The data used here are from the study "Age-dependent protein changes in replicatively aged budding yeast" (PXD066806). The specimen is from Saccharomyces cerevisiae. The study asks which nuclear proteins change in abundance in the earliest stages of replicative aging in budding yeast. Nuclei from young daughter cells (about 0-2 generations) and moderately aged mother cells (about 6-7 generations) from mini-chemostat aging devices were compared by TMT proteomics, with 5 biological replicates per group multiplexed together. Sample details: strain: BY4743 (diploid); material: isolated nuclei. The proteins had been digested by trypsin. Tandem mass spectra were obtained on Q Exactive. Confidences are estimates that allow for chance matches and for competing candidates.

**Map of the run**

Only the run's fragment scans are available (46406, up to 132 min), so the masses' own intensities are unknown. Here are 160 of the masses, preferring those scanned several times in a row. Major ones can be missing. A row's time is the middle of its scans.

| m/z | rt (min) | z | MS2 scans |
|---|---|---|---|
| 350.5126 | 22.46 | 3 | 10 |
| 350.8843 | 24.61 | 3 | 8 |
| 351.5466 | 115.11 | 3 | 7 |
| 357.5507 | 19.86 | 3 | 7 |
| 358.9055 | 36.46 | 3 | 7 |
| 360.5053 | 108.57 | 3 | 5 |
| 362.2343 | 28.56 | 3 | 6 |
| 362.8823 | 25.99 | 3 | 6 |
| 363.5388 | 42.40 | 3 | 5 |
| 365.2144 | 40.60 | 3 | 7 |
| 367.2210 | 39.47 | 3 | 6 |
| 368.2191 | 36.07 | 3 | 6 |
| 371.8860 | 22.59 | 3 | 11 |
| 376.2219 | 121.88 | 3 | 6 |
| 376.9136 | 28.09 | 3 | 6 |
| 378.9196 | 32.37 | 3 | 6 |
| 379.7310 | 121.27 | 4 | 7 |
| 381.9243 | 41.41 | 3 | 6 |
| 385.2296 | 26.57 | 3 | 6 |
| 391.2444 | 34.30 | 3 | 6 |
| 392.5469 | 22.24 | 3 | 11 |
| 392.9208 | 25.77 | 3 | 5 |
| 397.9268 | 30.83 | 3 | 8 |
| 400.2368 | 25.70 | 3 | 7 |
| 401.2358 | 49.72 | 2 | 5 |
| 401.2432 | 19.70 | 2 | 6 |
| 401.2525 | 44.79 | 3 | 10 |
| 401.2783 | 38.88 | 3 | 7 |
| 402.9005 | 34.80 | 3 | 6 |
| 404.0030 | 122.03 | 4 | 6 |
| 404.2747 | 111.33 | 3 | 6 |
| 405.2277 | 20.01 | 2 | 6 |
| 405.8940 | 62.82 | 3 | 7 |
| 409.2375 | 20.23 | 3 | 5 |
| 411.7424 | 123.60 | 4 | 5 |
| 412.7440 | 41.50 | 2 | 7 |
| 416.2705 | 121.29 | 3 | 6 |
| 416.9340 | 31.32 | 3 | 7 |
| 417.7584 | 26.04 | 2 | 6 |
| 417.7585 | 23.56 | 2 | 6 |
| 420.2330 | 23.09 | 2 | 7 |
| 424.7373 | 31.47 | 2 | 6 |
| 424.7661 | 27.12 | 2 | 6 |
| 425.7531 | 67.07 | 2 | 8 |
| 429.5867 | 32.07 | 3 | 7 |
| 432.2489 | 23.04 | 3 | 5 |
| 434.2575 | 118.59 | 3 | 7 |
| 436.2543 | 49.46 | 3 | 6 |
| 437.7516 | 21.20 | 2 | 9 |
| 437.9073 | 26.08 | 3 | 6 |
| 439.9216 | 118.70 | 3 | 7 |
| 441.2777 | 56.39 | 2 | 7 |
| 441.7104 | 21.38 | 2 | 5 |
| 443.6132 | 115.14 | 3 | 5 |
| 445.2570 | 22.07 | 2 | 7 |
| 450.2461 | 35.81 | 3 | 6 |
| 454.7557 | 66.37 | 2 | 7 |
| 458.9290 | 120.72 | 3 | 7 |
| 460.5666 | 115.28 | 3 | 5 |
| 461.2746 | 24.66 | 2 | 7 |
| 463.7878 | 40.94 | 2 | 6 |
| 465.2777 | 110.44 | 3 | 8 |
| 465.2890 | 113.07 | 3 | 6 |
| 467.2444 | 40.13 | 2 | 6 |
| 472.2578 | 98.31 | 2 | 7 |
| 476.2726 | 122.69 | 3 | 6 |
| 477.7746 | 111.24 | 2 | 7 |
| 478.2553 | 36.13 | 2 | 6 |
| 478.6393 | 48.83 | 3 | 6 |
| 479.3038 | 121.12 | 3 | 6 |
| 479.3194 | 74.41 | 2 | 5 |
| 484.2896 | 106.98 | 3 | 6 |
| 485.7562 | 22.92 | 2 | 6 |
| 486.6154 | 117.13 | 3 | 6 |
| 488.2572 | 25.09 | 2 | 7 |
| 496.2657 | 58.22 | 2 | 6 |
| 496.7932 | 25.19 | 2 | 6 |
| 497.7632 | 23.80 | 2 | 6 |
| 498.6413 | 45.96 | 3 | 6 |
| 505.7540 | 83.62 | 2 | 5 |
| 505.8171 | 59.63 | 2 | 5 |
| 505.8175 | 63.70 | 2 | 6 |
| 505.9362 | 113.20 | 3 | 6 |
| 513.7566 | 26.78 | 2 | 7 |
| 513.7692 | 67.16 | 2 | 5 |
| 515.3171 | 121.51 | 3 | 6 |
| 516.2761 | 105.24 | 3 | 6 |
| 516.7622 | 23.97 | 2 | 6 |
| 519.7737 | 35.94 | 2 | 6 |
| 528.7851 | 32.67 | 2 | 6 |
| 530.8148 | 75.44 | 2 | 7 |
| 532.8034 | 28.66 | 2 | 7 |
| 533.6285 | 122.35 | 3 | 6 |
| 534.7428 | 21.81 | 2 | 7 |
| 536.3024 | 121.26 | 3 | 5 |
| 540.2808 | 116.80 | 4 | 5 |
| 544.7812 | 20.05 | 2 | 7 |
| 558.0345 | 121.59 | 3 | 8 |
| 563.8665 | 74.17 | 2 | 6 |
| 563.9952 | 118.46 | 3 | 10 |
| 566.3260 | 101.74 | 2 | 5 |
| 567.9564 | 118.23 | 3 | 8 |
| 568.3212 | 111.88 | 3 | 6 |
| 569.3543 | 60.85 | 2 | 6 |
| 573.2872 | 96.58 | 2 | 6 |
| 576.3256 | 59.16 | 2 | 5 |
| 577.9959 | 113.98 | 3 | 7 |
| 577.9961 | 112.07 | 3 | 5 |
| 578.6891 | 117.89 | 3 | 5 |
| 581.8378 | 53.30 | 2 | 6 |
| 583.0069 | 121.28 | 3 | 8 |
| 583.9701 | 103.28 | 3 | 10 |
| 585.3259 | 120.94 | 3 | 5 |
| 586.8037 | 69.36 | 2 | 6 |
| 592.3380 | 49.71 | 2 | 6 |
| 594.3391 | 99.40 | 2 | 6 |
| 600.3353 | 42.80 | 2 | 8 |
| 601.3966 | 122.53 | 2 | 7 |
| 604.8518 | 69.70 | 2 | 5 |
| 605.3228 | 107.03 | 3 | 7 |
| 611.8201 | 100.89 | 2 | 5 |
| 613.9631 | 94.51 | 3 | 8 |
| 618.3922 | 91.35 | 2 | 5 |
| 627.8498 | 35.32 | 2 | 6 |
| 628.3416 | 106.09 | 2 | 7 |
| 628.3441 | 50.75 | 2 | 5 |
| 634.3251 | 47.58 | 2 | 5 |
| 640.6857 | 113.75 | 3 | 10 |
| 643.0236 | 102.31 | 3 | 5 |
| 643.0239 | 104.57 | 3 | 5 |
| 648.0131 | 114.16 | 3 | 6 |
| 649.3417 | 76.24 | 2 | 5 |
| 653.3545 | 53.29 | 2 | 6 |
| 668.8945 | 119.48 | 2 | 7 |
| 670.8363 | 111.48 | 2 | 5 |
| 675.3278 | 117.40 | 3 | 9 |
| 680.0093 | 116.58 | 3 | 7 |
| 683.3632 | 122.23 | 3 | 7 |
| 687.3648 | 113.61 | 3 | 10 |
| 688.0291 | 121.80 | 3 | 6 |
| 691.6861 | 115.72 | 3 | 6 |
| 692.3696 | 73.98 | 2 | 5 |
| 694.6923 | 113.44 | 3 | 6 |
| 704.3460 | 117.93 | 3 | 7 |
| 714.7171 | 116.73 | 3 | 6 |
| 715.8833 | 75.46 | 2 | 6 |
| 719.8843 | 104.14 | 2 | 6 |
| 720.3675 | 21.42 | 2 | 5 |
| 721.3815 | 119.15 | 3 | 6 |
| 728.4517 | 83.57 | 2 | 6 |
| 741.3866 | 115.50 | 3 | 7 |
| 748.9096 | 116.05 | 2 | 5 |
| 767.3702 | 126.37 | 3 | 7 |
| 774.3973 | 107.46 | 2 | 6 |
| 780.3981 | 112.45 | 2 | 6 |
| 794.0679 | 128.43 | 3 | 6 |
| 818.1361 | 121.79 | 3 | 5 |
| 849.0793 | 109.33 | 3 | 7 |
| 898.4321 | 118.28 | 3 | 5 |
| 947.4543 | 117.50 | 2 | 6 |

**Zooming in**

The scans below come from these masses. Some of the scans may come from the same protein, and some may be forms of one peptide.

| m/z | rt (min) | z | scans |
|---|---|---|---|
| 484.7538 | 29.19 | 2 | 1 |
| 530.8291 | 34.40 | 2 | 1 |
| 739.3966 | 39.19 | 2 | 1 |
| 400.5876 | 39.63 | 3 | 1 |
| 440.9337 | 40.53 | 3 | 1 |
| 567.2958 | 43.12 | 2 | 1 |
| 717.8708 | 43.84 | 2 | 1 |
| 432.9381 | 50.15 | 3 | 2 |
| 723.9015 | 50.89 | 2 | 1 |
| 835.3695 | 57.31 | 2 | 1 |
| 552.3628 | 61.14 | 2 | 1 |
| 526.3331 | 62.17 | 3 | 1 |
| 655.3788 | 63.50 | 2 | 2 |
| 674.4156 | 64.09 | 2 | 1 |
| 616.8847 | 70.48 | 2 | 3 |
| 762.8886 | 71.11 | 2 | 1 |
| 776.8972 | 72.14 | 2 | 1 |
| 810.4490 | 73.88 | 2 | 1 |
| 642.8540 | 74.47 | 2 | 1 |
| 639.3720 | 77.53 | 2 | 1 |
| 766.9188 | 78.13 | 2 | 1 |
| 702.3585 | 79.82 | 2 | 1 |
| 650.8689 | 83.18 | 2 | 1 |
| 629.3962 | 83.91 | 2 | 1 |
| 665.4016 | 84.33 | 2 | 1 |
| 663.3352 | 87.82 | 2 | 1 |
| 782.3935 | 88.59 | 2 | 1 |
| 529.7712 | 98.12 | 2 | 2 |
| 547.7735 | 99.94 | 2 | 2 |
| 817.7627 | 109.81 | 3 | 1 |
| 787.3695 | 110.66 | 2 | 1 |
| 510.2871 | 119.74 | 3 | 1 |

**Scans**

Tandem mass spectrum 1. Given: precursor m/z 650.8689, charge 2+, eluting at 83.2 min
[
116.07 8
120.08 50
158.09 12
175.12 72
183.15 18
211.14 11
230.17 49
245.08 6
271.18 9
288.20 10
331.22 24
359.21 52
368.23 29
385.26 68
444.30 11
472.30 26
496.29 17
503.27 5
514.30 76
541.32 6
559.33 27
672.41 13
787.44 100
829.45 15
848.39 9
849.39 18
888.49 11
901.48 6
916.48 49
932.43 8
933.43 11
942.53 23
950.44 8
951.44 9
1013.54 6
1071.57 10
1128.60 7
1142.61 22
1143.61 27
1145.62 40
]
Putative peptide: (tmt)-EISLDEPIR (prob. 0.99)
Source protein: RNA cytidine acetyltransferase (KRE33, P53914)
Ions assigned: 158.09 (y_1-17) | 175.12 (y_1) | 183.15 (int PI-28) | 211.14 (int PI) | 230.17 (intact tag) | 245.08 (int DE) | 271.18 (y_2-17) | 288.20 (y_2) | 331.22 (a_1) | 359.21 (b_1) | 368.23 (y_3-17) | 385.26 (y_3) | 444.30 (a_2) | 472.30 (b_2) | 496.29 (y_4-18) | 514.30 (y_4) | 541.32 (b_3-18) | 559.33 (b_3) | 672.41 (b_4) | 787.44 (b_5) | 829.45 (y_7) | 888.49 (a_6) | 916.48 (b_6) | 942.53 (y_8) | 1013.54 (b_7)

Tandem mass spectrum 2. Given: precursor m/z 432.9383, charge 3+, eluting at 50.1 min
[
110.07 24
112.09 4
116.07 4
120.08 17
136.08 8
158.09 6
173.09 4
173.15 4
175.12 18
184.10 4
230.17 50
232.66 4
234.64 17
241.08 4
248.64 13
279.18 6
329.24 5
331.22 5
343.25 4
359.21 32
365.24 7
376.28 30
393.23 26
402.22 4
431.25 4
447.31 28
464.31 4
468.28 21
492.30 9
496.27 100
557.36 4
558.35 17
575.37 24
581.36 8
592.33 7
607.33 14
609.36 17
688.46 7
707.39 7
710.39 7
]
Putative peptide: (tmt)-EHIIQAK(tmt) (prob. 0.99)
Source protein: Large ribosomal subunit protein eL19A (RPL19A, P0CX82)
Ions assigned: 110.07 (immonium H) | 230.17 (intact tag) | 248.64 (b_2^2) | 331.22 (a_1) | 359.21 (b_1) | 376.28 (y_1) | 447.31 (y_2) | 468.28 (a_2) | 496.27 (b_2) | 557.36 (y_3-18) | 558.35 (y_3-17) | 575.37 (y_3) | 581.36 (a_3) | 609.36 (b_3) | 688.46 (y_4)

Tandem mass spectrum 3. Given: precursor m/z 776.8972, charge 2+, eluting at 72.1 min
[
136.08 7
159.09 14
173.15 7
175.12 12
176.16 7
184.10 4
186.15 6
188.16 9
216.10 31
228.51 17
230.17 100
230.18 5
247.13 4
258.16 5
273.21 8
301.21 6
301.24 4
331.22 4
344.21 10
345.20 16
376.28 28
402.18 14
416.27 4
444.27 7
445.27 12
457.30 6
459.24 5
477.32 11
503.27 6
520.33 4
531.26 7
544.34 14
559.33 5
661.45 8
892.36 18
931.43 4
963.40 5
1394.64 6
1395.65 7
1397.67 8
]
Putative peptide: (tmt)-DGEMDDAITK(tmt) (prob. 0.90)
Source protein: Peroxisomal membrane protein import receptor PEX19 (PEX19, Q07418)
Ions assigned: 230.17 (intact tag) | 345.20 (b_1) | 376.28 (y_1) | 477.32 (y_2) | 503.27 (a_3) | 531.26 (b_3) | 661.45 (y_4) | 892.36 (b_6) | 963.40 (b_7)

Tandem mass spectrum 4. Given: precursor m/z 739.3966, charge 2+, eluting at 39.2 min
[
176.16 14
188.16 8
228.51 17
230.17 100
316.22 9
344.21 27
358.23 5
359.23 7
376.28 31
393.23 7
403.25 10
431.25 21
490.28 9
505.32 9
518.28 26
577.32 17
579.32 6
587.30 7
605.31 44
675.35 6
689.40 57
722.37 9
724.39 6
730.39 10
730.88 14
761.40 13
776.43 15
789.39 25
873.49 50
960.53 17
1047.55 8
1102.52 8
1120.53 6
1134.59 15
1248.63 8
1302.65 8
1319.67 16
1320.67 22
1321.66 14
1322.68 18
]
Putative peptide: (tmt)-NSSSPSPSEK(tmt) (prob. 0.99)
Source protein: Inclusion body clearance protein IML2 (IML2, P47031)
Ions assigned: 230.17 (intact tag) | 316.22 (a_1) | 344.21 (b_1) | 376.28 (y_1) | 403.25 (a_2) | 431.25 (b_2) | 490.28 (a_3) | 505.32 (y_2) | 518.28 (b_3) | 577.32 (a_4) | 587.30 (b_4-18) | 605.31 (b_4) | 689.40 (y_4) | 730.39 (precursor-18^2) | 730.88 (precursor-17^2) | 761.40 (a_6) | 776.43 (y_5) | 789.39 (b_6) | 873.49 (y_6) | 960.53 (y_7) | 1047.55 (y_8) | 1102.52 (b_9) | 1134.59 (y_9)

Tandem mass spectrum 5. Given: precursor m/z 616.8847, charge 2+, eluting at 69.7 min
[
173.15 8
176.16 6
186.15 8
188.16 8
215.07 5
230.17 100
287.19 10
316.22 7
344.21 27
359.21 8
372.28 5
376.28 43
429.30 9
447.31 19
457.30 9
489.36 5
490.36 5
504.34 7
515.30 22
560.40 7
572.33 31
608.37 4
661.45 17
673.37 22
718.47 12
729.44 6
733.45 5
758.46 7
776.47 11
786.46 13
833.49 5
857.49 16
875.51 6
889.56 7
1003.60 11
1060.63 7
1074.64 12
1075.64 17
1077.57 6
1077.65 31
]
Putative peptide: (tmt)-NIDTIAK(tmt) (prob. 0.99)
Source protein: RNA cytidine acetyltransferase (KRE33, P53914)
Ions assigned: 230.17 (intact tag) | 316.22 (a_1) | 344.21 (b_1) | 376.28 (y_1) | 429.30 (a_2) | 447.31 (y_2) | 457.30 (b_2) | 560.40 (y_3) | 572.33 (b_3) | 608.37 (precursor-17^2) | 661.45 (y_4) | 673.37 (b_4) | 758.46 (y_5-18) | 776.47 (y_5) | 786.46 (b_5) | 857.49 (b_6) | 889.56 (y_6)

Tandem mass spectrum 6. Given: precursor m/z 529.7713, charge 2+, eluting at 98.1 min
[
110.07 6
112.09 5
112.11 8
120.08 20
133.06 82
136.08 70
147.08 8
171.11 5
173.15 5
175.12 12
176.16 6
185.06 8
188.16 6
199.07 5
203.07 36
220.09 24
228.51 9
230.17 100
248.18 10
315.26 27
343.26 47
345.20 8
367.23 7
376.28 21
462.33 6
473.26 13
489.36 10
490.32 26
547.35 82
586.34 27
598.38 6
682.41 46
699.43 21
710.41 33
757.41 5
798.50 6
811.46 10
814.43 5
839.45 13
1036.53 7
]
Putative peptide: (tmt)-LFGYESN (prob. 0.99)
Source protein: Calcium-transporting ATPase 2 (PMC1, P38929)
Ions assigned: 120.08 (immonium F) | 133.06 (y_1) | 136.08 (immonium Y) | 203.07 (y_2-17) | 220.09 (y_2) | 230.17 (intact tag) | 315.26 (a_1) | 343.26 (b_1) | 462.33 (a_2) | 490.32 (b_2) | 547.35 (b_3) | 682.41 (a_4) | 710.41 (b_4) | 811.46 (a_5) | 839.45 (b_5)

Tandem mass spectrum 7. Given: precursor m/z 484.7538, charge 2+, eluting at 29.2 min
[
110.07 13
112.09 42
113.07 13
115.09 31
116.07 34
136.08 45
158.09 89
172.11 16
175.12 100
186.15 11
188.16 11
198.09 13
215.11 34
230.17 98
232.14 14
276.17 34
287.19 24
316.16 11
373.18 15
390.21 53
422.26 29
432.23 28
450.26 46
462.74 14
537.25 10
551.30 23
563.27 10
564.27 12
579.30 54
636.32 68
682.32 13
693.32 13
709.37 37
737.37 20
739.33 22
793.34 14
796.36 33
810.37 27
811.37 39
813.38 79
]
Putative peptide: (tmt)-GYEGTGR (prob. 0.99)
Source protein: RNA cytidine acetyltransferase (KRE33, P53914)
Ions assigned: 112.09 (immonium R-17) | 136.08 (immonium Y) | 158.09 (y_1-17) | 175.12 (y_1) | 215.11 (y_2-17) | 230.17 (intact tag) | 232.14 (y_2) | 287.19 (b_1) | 316.16 (y_3-17) | 373.18 (y_4-17) | 390.21 (y_4) | 422.26 (a_2) | 450.26 (b_2) | 551.30 (a_3) | 579.30 (b_3) | 636.32 (b_4) | 682.32 (y_6) | 709.37 (a_5) | 737.37 (b_5)

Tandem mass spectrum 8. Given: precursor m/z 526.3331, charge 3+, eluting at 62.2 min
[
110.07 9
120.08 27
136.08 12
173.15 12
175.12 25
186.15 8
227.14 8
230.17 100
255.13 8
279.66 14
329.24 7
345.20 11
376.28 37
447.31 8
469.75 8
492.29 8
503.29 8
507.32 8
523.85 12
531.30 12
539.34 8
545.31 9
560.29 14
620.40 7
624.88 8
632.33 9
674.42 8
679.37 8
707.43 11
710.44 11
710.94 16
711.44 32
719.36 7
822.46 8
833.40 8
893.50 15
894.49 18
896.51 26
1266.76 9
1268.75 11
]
Putative peptide: (tmt)-VSDK(tmt)ELAK(tmt) (prob. 0.65); or something else (prob. 0.35)
Source protein: RNA cytidine acetyltransferase (KRE33, P53914), if the peptide is right
Ions assigned: 230.17 (intact tag) | 329.24 (b_1) | 376.28 (y_1) | 447.31 (y_2) | 523.85 (y_5^2) | 531.30 (b_3) | 624.88 (y_7^2)

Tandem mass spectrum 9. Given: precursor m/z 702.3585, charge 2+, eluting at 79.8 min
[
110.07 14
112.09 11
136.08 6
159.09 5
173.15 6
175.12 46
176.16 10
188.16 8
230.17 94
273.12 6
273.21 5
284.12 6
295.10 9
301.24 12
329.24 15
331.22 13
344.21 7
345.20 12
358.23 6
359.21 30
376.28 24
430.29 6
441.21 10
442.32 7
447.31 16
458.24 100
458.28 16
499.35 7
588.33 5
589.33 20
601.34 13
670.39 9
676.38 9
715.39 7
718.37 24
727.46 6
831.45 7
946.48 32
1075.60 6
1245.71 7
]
Putative peptide: (tmt)-EVMELDPADR (prob. 0.99)
Source protein: Importin beta SMX1 (SXM1, Q04175)
Ions assigned: 112.09 (immonium R-17) | 175.12 (y_1) | 230.17 (intact tag) | 273.12 (y_2-17) | 284.12 (int DPA) | 331.22 (a_1) | 359.21 (b_1) | 430.29 (a_2) | 441.21 (y_4-17) | 458.24 (y_4) | 458.28 (b_2) | 589.33 (b_3) | 718.37 (b_4) | 831.45 (b_5) | 946.48 (b_6)

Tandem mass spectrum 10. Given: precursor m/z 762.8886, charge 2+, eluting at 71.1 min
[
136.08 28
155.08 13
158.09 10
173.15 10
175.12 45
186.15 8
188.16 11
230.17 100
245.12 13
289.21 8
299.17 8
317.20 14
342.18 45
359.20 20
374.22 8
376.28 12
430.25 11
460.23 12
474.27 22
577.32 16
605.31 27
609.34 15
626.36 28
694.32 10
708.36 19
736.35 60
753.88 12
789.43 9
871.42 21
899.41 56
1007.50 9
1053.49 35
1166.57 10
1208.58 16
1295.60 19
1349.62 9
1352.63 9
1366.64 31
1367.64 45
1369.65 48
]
Putative peptide: (tmt)-SGGSSMYPGLPSR (prob. 0.99)
Source protein: Actin-related protein 2 (ARP2, P32381)
Ions assigned: 136.08 (immonium Y) | 155.08 (int PG) | 158.09 (y_1-17) | 175.12 (y_1) | 230.17 (intact tag) | 245.12 (y_2-17) | 289.21 (a_1) | 317.20 (b_1) | 342.18 (y_3-17) | 359.20 (y_3) | 374.22 (b_2) | 577.32 (a_5) | 605.31 (b_5) | 609.34 (y_6-17) | 626.36 (y_6) | 708.36 (a_6) | 736.35 (b_6) | 753.88 (precursor-18^2) | 789.43 (y_7) | 871.42 (a_7) | 899.41 (b_7) | 1007.50 (y_9) | 1053.49 (b_9) | 1166.57 (b_10) | 1208.58 (y_12)

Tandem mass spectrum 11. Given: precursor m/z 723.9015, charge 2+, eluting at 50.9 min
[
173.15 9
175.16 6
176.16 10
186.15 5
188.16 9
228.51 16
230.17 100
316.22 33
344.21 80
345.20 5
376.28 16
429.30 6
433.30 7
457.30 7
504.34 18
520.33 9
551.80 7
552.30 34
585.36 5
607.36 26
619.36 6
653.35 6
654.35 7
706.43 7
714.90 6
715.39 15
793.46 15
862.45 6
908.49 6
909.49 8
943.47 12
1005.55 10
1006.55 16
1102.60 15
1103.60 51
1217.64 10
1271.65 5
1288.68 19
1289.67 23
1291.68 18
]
Putative peptide: (tmt)-NLQNEDAGK(tmt) (prob. 0.99)
Source protein: Importin beta SMX1 (SXM1, Q04175)
Ions assigned: 230.17 (intact tag) | 316.22 (a_1) | 344.21 (b_1) | 376.28 (y_1) | 429.30 (a_2) | 433.30 (y_2) | 457.30 (b_2) | 504.34 (y_3) | 552.30 (y_8^2) | 585.36 (b_3) | 619.36 (y_4) | 714.90 (precursor-18^2) | 715.39 (precursor-17^2) | 862.45 (y_6) | 943.47 (b_6) | 1103.60 (y_8)

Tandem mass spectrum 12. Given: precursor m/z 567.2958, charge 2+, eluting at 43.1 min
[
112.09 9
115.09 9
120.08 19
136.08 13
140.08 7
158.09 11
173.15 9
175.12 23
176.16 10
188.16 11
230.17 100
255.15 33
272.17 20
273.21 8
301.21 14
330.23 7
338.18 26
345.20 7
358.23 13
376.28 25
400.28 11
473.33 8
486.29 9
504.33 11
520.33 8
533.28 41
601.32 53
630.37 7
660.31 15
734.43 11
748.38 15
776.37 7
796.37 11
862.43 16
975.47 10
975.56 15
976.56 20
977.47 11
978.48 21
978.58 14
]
Putative peptide: (tmt)-QQDFNPR (prob. 0.99)
Source protein: Inner membrane mitoribosome receptor MBA1, mitochondrial (MBA1, P38300)
Ions assigned: 112.09 (immonium R-17) | 120.08 (immonium F) | 158.09 (y_1-17) | 175.12 (y_1) | 230.17 (intact tag) | 255.15 (y_2-17) | 272.17 (y_2) | 330.23 (a_1) | 358.23 (b_1) | 486.29 (b_2) | 533.28 (y_4) | 601.32 (b_3) | 748.38 (b_4) | 776.37 (y_6) | 862.43 (b_5)

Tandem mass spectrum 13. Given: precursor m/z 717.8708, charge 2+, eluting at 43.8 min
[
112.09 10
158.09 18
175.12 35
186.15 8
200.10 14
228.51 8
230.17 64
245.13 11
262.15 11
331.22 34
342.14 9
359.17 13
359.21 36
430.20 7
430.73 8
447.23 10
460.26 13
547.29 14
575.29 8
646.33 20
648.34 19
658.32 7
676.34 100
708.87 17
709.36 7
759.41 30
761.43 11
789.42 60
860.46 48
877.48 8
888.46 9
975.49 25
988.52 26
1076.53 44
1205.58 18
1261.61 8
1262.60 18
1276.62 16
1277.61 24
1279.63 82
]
Putative peptide: (tmt)-ETSEIAQANSR (prob. 0.99)
Source protein: Large ribosomal subunit protein eL19A (RPL19A, P0CX82)
Ions assigned: 112.09 (immonium R-17) | 158.09 (y_1-17) | 175.12 (y_1) | 200.10 (int AQ) | 230.17 (intact tag) | 245.13 (y_2-17) | 262.15 (y_2) | 331.22 (a_1) | 359.17 (y_3-17) | 359.21 (b_1) | 430.20 (y_4-17) | 447.23 (y_4) | 460.26 (b_2) | 547.29 (b_3) | 575.29 (y_5) | 646.33 (y_6) | 648.34 (a_4) | 658.32 (b_4-18) | 676.34 (b_4) | 708.87 (precursor-18^2) | 709.36 (precursor-17^2) | 759.41 (y_7) | 761.43 (a_5) | 789.42 (b_5) | 860.46 (b_6) | 888.46 (y_8) | 975.49 (y_9) | 988.52 (b_7) | 1076.53 (y_10)

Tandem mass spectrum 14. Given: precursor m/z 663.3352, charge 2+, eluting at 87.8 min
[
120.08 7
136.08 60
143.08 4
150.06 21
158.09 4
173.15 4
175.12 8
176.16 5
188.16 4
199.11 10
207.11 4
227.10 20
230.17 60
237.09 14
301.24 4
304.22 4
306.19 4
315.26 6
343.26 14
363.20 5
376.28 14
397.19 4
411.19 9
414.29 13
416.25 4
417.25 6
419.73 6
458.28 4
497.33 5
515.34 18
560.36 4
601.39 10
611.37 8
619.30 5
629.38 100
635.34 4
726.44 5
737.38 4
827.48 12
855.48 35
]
Putative peptide: (tmt)-IATNPEYASM (prob. 0.99)
Source protein: RNA cytidine acetyltransferase (KRE33, P53914)
Ions assigned: 136.08 (immonium Y) | 150.06 (y_1) | 199.11 (int PE-28) | 227.10 (int PE) | 230.17 (intact tag) | 237.09 (y_2) | 315.26 (a_1) | 343.26 (b_1) | 414.29 (b_2) | 497.33 (b_3-18) | 515.34 (b_3) | 601.39 (a_4) | 611.37 (b_4-18) | 629.38 (b_4) | 726.44 (b_5) | 827.48 (a_6) | 855.48 (b_6)

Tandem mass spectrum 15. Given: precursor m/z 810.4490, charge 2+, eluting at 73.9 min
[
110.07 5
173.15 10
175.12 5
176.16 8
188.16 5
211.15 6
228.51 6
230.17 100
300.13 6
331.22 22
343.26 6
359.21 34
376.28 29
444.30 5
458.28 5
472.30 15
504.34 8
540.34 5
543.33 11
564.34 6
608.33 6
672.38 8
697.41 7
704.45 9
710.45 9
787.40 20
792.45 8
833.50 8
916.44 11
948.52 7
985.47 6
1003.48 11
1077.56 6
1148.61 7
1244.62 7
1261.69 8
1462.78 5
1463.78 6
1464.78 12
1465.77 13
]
Putative peptide: (tmt)-ELAEDESLQK(tmt) (prob. 0.99)
Source protein: U3 small nucleolar ribonucleoprotein protein IMP4 (IMP4, P53941)
Ions assigned: 230.17 (intact tag) | 331.22 (a_1) | 359.21 (b_1) | 376.28 (y_1) | 444.30 (a_2) | 472.30 (b_2) | 504.34 (y_2) | 543.33 (b_3) | 672.38 (b_4) | 704.45 (y_4) | 787.40 (b_5) | 833.50 (y_5) | 916.44 (b_6) | 948.52 (y_6) | 985.47 (b_7-18) | 1003.48 (b_7) | 1077.56 (y_7) | 1148.61 (y_8) | 1244.62 (b_9) | 1261.69 (y_9)

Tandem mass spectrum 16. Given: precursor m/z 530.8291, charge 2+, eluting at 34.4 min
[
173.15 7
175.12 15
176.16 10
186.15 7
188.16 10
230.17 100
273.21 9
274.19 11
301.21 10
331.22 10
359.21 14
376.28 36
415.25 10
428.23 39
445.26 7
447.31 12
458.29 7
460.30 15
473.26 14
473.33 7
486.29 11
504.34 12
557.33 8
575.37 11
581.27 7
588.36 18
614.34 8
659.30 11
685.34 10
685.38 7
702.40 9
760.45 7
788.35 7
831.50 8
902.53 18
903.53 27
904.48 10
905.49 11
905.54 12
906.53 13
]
Putative peptide: (tmt)-ANAAGAK(tmt) (prob. 0.99)
Source protein: Zuotin (ZUO1, P32527)
Ions assigned: 230.17 (intact tag) | 273.21 (a_1) | 301.21 (b_1) | 376.28 (y_1) | 415.25 (b_2) | 447.31 (y_2) | 458.29 (a_3) | 486.29 (b_3) | 504.34 (y_3) | 557.33 (b_4) | 575.37 (y_4) | 614.34 (b_5) | 685.38 (b_6) | 760.45 (y_6)

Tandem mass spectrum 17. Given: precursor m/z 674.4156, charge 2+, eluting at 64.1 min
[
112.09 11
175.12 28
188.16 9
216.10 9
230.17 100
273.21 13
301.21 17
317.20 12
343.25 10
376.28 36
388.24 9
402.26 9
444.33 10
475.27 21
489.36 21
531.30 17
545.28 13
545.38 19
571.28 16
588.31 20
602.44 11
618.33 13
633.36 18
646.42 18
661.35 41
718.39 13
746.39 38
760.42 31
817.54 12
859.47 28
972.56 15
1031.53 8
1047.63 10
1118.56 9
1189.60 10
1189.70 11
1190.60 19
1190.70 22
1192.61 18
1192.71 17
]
Putative peptide: (tmt)-ATESQIIK(tmt) (prob. 0.99)
Source protein: Zuotin (ZUO1, P32527)
Ions assigned: 230.17 (intact tag) | 273.21 (a_1) | 301.21 (b_1) | 376.28 (y_1) | 402.26 (b_2) | 489.36 (y_2) | 531.30 (b_3) | 602.44 (y_3) | 618.33 (b_4) | 718.39 (a_5) | 746.39 (b_5) | 817.54 (y_5) | 859.47 (b_6) | 972.56 (b_7) | 1047.63 (y_7)

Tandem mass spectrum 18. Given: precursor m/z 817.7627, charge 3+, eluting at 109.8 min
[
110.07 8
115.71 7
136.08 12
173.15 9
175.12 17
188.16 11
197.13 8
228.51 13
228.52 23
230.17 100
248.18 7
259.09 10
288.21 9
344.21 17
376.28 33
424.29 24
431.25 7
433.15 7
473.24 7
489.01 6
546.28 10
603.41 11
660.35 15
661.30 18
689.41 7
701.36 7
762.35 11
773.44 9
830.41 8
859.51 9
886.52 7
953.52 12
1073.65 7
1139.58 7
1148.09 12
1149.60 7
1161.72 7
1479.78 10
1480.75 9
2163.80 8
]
Putative peptide: (tmt)-NSDDTLEEINEDNK(tmt)K(tmt) (prob. 0.99)
Source protein: Calcium-transporting ATPase 2 (PMC1, P38929)
Ions assigned: 230.17 (intact tag) | 344.21 (b_1) | 376.28 (y_1) | 424.29 (y_3^2) | 431.25 (b_2) | 546.28 (b_3) | 661.30 (b_4) | 762.35 (b_5) | 953.52 (y_12^2)

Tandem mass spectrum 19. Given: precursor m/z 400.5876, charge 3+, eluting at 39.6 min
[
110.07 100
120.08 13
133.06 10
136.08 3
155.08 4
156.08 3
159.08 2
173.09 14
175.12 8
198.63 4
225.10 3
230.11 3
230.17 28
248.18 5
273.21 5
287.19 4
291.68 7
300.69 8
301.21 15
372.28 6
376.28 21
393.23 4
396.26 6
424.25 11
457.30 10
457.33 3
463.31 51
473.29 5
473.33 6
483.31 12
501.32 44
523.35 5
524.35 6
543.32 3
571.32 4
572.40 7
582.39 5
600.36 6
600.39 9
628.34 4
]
Putative peptide: (tmt)-AVTVHSK(tmt) (prob. 0.95)
Source protein: Large ribosomal subunit protein eL19A (RPL19A, P0CX82)
Ions assigned: 110.07 (immonium H) | 225.10 (int HS) | 230.17 (intact tag) | 273.21 (a_1) | 291.68 (y_3-18^2) | 300.69 (y_3^2) | 301.21 (b_1) | 372.28 (a_2) | 376.28 (y_1) | 463.31 (y_2) | 473.33 (a_3) | 483.31 (b_3-18) | 501.32 (b_3) | 572.40 (a_4) | 582.39 (b_4-18) | 600.36 (y_3) | 600.39 (b_4)

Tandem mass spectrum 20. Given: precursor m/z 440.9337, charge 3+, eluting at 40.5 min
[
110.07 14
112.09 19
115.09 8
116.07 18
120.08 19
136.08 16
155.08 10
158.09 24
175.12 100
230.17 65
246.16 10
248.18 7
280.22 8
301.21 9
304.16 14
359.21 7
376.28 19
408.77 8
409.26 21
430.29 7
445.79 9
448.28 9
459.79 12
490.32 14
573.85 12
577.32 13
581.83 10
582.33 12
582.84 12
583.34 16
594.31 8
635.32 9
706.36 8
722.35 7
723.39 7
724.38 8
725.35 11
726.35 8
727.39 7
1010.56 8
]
Putative peptide: (tmt)-K(tmt)TETLDR (prob. 0.35); or something else (prob. 0.65)
Source protein: Inner membrane mitoribosome receptor MBA1, mitochondrial (MBA1, P38300), if the peptide is right
Ions assigned: 112.09 (immonium R-17) | 158.09 (y_1-17) | 175.12 (y_1) | 230.17 (intact tag) | 409.26 (b_3^2) | 459.79 (b_4^2) | 573.85 (b_6^2)

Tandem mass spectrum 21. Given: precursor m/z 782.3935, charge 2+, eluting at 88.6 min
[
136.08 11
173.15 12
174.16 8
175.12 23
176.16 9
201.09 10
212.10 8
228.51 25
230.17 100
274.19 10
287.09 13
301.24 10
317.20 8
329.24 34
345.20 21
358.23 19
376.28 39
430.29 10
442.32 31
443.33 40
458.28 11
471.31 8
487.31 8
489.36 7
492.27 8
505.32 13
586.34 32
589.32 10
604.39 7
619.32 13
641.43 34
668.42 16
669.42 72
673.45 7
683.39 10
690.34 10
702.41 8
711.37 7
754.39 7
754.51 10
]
Putative peptide: (tmt)-DIMIGDEASEVR (prob. 0.90)
Source protein: Actin-related protein 2 (ARP2, P32381)
Ions assigned: 175.12 (y_1) | 230.17 (intact tag) | 274.19 (y_2) | 317.20 (a_1) | 345.20 (b_1) | 430.29 (a_2) | 458.28 (b_2) | 589.32 (b_3) | 690.34 (y_6) | 702.41 (b_4)

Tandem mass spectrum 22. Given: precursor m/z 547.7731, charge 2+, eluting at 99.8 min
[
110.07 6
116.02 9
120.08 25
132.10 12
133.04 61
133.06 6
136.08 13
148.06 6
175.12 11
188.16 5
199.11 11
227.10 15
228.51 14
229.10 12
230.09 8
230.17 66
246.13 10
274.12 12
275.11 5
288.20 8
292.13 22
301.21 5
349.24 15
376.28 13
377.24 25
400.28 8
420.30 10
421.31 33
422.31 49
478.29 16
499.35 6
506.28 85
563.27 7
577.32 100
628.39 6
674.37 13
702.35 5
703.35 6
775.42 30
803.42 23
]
Putative peptide: (tmt)-FEAPEC(cam)L (prob. 0.99)
Source protein: Actin-related protein 2 (ARP2, P32381)
Ions assigned: 120.08 (immonium F) | 132.10 (y_1) | 133.04 (immonium C(cam)) | 199.11 (int PE-28) | 227.10 (int PE) | 230.17 (intact tag) | 274.12 (y_2-18) | 292.13 (y_2) | 349.24 (a_1) | 377.24 (b_1) | 478.29 (a_2) | 506.28 (b_2) | 577.32 (b_3) | 674.37 (b_4) | 775.42 (a_5) | 803.42 (b_5)

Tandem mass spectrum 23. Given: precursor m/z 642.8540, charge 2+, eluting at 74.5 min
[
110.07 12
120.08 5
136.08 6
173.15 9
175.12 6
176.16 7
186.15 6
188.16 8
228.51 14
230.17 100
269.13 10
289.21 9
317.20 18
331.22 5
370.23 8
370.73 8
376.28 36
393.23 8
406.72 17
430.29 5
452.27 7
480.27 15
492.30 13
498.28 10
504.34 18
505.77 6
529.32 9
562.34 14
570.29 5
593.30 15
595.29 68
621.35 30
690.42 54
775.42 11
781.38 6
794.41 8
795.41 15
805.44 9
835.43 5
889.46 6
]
Putative peptide: (tmt)-SYDQDAK(tmt) (prob. 0.45); or something else (prob. 0.55)
Source protein: Structural maintenance of chromosomes protein 5 (SMC5, A6ZNH3), if the peptide is right
Ions assigned: 136.08 (immonium Y) | 230.17 (intact tag) | 289.21 (a_1) | 317.20 (b_1) | 376.28 (y_1) | 430.29 (y_2-17) | 452.27 (a_2) | 480.27 (b_2) | 562.34 (y_3) | 595.29 (b_3)

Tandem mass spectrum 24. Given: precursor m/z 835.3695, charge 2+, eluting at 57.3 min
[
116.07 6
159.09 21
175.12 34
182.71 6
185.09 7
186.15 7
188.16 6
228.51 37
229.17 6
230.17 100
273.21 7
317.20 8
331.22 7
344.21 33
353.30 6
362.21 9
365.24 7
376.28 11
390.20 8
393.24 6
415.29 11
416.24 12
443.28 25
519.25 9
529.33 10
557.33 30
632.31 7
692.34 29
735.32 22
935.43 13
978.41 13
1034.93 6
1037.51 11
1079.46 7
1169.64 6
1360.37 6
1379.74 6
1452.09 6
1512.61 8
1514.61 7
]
Putative peptide: (tmt)-C(cam)ETDQDTTWER (prob. 0.90)
Source protein: Uncharacterized protein YDR514C (YDR514C, Q04408)
Ions assigned: 159.09 (immonium W) | 175.12 (y_1) | 230.17 (intact tag) | 362.21 (a_1) | 390.20 (b_1) | 519.25 (b_2) | 692.34 (y_5) | 735.32 (b_4) | 935.43 (y_7) | 978.41 (b_6) | 1079.46 (b_7)

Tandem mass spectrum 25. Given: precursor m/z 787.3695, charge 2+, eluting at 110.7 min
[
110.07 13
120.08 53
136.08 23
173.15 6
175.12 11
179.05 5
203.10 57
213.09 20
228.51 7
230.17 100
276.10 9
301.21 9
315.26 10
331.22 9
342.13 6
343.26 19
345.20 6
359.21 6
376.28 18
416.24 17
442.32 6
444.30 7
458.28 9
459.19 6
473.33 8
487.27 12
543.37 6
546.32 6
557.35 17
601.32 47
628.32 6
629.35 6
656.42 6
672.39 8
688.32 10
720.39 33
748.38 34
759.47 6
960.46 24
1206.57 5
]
Putative peptide: (tmt)-AGENFPDYTFPS (prob. 0.99)
Source protein: Actin-related protein 2 (ARP2, P32381)
Ions assigned: 120.08 (immonium F) | 136.08 (immonium Y) | 203.10 (y_2) | 230.17 (intact tag) | 301.21 (b_1) | 487.27 (b_3) | 601.32 (b_4) | 720.39 (a_5) | 748.38 (b_5) | 960.46 (b_7) | 1206.57 (b_9-18)

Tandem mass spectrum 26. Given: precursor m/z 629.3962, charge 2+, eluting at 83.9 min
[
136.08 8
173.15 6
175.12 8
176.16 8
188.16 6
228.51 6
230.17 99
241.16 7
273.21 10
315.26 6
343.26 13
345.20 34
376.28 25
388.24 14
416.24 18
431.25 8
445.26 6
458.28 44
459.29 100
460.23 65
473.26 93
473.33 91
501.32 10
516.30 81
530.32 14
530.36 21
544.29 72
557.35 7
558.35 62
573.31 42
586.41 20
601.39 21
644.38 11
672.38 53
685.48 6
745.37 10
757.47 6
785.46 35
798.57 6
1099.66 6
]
Putative peptide: (tmt)-DDIVLPK(tmt) (prob. 0.99)
Source protein: Inclusion body clearance protein IML2 (IML2, P47031)
Ions assigned: 230.17 (intact tag) | 345.20 (b_1) | 376.28 (y_1) | 460.23 (b_2) | 473.33 (y_2) | 573.31 (b_3) | 586.41 (y_3) | 644.38 (a_4) | 672.38 (b_4) | 685.48 (y_4) | 757.47 (a_5) | 785.46 (b_5) | 798.57 (y_5)

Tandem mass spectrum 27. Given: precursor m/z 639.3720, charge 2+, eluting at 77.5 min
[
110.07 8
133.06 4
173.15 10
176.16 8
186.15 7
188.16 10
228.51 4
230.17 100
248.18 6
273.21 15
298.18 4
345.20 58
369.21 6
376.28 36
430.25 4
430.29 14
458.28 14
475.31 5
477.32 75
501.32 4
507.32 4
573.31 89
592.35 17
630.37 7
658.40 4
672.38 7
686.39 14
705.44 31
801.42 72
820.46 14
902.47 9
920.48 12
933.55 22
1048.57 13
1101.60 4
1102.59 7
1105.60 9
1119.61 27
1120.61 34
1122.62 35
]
Putative peptide: (tmt)-DLDLDTK(tmt) (prob. 0.99)
Source protein: Actin-related protein 2 (ARP2, P32381)
Ions assigned: 230.17 (intact tag) | 345.20 (b_1) | 376.28 (y_1) | 430.29 (a_2) | 458.28 (b_2) | 477.32 (y_2) | 573.31 (b_3) | 592.35 (y_3) | 630.37 (precursor-18^2) | 658.40 (a_4) | 686.39 (b_4) | 705.44 (y_4) | 801.42 (b_5) | 820.46 (y_5) | 902.47 (b_6) | 933.55 (y_6)

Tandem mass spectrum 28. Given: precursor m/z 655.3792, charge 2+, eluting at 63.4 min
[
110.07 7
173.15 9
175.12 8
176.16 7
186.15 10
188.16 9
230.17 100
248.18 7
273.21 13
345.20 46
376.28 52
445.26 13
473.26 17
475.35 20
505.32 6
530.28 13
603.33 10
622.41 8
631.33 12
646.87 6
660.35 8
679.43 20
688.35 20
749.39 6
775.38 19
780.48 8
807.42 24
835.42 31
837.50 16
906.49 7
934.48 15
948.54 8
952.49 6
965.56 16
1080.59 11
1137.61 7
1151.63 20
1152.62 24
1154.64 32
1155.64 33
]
Putative peptide: (tmt)-DQGTGFVK(tmt) (prob. 0.99)
Source protein: Actin-related protein 2 (ARP2, P32381)
Ions assigned: 230.17 (intact tag) | 345.20 (b_1) | 376.28 (y_1) | 445.26 (a_2) | 473.26 (b_2) | 475.35 (y_2) | 530.28 (b_3) | 603.33 (a_4) | 622.41 (y_3) | 631.33 (b_4) | 646.87 (precursor-17^2) | 660.35 (a_5) | 679.43 (y_4) | 688.35 (b_5) | 780.48 (y_5) | 807.42 (a_6) | 835.42 (b_6) | 837.50 (y_6) | 906.49 (a_7) | 934.48 (b_7) | 948.54 (y_7-17) | 965.56 (y_7)

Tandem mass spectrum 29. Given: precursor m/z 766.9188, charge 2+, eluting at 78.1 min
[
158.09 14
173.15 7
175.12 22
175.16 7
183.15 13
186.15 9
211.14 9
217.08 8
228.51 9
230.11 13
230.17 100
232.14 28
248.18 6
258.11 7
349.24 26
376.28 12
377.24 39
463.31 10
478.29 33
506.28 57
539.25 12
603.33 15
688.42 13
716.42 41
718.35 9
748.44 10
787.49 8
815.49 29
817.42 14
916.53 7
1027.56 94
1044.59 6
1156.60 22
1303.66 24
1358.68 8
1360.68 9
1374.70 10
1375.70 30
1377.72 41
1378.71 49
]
Putative peptide: (tmt)-FEPIVTQQEGR (prob. 0.99)
Source protein: Pheromone receptor transcription factor (MCM1, P11746)
Ions assigned: 158.09 (y_1-17) | 175.12 (y_1) | 183.15 (int PI-28) | 211.14 (int PI) | 230.11 (int TQ) | 230.17 (intact tag) | 232.14 (y_2) | 258.11 (int QE) | 349.24 (a_1) | 377.24 (b_1) | 478.29 (a_2) | 506.28 (b_2) | 603.33 (b_3) | 688.42 (a_4) | 716.42 (b_4) | 718.35 (y_6) | 787.49 (a_5) | 815.49 (b_5) | 817.42 (y_7) | 916.53 (b_6) | 1027.56 (y_9) | 1044.59 (b_7) | 1156.60 (y_10)

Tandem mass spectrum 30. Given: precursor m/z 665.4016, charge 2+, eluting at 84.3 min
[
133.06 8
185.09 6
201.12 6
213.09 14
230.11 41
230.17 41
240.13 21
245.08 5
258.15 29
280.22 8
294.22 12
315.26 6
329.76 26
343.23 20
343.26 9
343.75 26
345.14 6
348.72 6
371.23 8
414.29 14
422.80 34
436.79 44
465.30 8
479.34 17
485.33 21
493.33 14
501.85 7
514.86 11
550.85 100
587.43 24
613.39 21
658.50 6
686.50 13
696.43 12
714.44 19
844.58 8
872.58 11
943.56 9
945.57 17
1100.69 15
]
Putative peptide: (tmt)-K(tmt)VWLDPN (prob. 0.99)
Source protein: Large ribosomal subunit protein eL19A (RPL19A, P0CX82)
Ions assigned: 133.06 (y_1) | 213.09 (y_2-17) | 230.11 (y_2) | 230.17 (intact tag) | 345.14 (y_3) | 493.33 (b_4^2) | 550.85 (b_5^2) | 587.43 (b_1) | 658.50 (a_2) | 686.50 (b_2) | 844.58 (a_3) | 872.58 (b_3) | 1100.69 (b_5)

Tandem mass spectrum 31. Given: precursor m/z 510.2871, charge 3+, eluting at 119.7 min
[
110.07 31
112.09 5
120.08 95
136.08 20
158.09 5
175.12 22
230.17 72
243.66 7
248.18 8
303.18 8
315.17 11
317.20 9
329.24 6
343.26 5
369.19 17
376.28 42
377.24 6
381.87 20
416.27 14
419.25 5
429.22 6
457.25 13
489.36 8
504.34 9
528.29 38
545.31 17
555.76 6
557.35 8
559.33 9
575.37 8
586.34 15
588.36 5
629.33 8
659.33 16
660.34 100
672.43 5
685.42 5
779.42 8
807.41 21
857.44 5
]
Putative peptide: (tmt)-FHDLDPAQK(tmt) (prob. 0.99)
Source protein: Calcium-transporting ATPase 2 (PMC1, P38929)
Ions assigned: 110.07 (immonium H) | 120.08 (immonium F) | 230.17 (intact tag) | 315.17 (b_3^2) | 376.28 (y_1) | 377.24 (b_1) | 429.22 (b_5^2) | 504.34 (y_2) | 575.37 (y_3) | 629.33 (b_3) | 672.43 (y_4) | 857.44 (b_5)

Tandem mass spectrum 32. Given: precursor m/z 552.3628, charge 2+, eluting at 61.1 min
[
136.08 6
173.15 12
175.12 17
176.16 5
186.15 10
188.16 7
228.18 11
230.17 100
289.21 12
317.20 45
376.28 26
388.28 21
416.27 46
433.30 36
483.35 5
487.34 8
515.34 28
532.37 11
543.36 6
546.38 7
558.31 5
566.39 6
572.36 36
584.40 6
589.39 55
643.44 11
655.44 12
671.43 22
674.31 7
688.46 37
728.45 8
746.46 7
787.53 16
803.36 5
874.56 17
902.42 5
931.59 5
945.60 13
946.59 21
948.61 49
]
Putative peptide: (tmt)-SVVGVGK(tmt) (prob. 0.99)
Source protein: Large ribosomal subunit protein eL19A (RPL19A, P0CX82)
Ions assigned: 230.17 (intact tag) | 289.21 (a_1) | 317.20 (b_1) | 376.28 (y_1) | 388.28 (a_2) | 416.27 (b_2) | 433.30 (y_2) | 487.34 (a_3) | 515.34 (b_3) | 532.37 (y_3) | 543.36 (precursor-18^2) | 572.36 (b_4) | 589.39 (y_4) | 643.44 (a_5) | 671.43 (b_5) | 688.46 (y_5) | 728.45 (b_6) | 787.53 (y_6)

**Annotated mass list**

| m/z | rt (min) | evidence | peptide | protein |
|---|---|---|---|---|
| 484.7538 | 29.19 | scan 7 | (tmt)-GYEGTGR | KRE33 |
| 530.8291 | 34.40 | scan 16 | (tmt)-ANAAGAK(tmt) | ZUO1 |
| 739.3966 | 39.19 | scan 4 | (tmt)-NSSSPSPSEK(tmt) | IML2 |
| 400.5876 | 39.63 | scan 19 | (tmt)-AVTVHSK(tmt) | RPL19A |
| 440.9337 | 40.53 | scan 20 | (tmt)-K(tmt)TETLDR (only a guess) | MBA1, if the peptide is right |
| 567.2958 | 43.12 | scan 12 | (tmt)-QQDFNPR | MBA1 |
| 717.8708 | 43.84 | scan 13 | (tmt)-ETSEIAQANSR | RPL19A |
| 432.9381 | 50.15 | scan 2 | (tmt)-EHIIQAK(tmt) | RPL19A |
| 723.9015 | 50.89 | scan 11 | (tmt)-NLQNEDAGK(tmt) | SXM1 |
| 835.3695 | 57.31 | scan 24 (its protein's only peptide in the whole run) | (tmt)-C(cam)ETDQDTTWER | YDR514C (rests on one peptide) |
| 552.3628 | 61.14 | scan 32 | (tmt)-SVVGVGK(tmt) | RPL19A |
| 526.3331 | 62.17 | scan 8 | (tmt)-VSDK(tmt)ELAK(tmt) (uncertain) | KRE33, if the peptide is right |
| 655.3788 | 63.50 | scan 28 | (tmt)-DQGTGFVK(tmt) | ARP2 |
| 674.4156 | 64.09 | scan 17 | (tmt)-ATESQIIK(tmt) | ZUO1 |
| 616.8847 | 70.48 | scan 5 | (tmt)-NIDTIAK(tmt) | KRE33 |
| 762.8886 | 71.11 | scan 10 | (tmt)-SGGSSMYPGLPSR | ARP2 |
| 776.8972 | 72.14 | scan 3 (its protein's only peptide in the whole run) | (tmt)-DGEMDDAITK(tmt) | PEX19 (rests on one peptide) |
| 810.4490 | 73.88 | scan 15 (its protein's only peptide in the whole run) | (tmt)-ELAEDESLQK(tmt) | IMP4 (rests on one peptide) |
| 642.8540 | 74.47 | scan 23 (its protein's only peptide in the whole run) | (tmt)-SYDQDAK(tmt) (only a guess) | SMC5, if the peptide is right (rests on one peptide) |
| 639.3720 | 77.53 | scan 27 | (tmt)-DLDLDTK(tmt) | ARP2 |
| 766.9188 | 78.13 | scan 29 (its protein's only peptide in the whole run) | (tmt)-FEPIVTQQEGR | MCM1 (rests on one peptide) |
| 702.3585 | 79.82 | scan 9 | (tmt)-EVMELDPADR | SXM1 |
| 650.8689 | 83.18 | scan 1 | (tmt)-EISLDEPIR | KRE33 |
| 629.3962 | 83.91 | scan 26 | (tmt)-DDIVLPK(tmt) | IML2 |
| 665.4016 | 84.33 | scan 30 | (tmt)-K(tmt)VWLDPN | RPL19A |
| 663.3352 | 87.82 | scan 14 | (tmt)-IATNPEYASM | KRE33 |
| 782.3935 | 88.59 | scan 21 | (tmt)-DIMIGDEASEVR | ARP2 |
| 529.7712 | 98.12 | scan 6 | (tmt)-LFGYESN | PMC1 |
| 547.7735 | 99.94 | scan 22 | (tmt)-FEAPEC(cam)L | ARP2 |
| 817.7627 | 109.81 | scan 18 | (tmt)-NSDDTLEEINEDNK(tmt)K(tmt) | PMC1 |
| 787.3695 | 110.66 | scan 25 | (tmt)-AGENFPDYTFPS | ARP2 |
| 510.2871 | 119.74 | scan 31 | (tmt)-FHDLDPAQK(tmt) | PMC1 |

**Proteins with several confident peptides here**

- Scans 1, 5, 7 and 14: 4 peptides of RNA cytidine acetyltransferase (KRE33, P53914). These scans cover residues 414-420, 467-475, 638-647 and 894-900 of its 1056 residues. Scan 8 may belong here too.
- Scans 2, 13, 19, 30 and 32: 5 peptides of Large ribosomal subunit protein eL19A (RPL19A, P0CX82). These scans cover residues 13-19, 21-38, 54-60 and 140-146 of its 189 residues.
- Scans 4 and 26: 2 peptides of Inclusion body clearance protein IML2 (IML2, P47031). These scans cover residues 182-191 and 645-651 of its 731 residues.
- Scans 6, 18 and 31: 3 peptides of Calcium-transporting ATPase 2 (PMC1, P38929). These scans cover residues 54-60, 374-382 and 658-672 of its 1173 residues.
- Scans 9 and 11: 2 peptides of Importin beta SMX1 (SXM1, Q04175). These scans cover residues 238-247 and 910-918 of its 944 residues.
- Scans 10, 21, 22, 25, 27 and 28: 6 peptides of Actin-related protein 2 (ARP2, P32381). These scans cover residues 10-17, 21-32, 53-64, 225-231, 258-264 and 303-315 of its 391 residues.
- Scans 16 and 17: 2 peptides of Zuotin (ZUO1, P32527). These scans cover residues 111-118 and 402-408 of its 433 residues.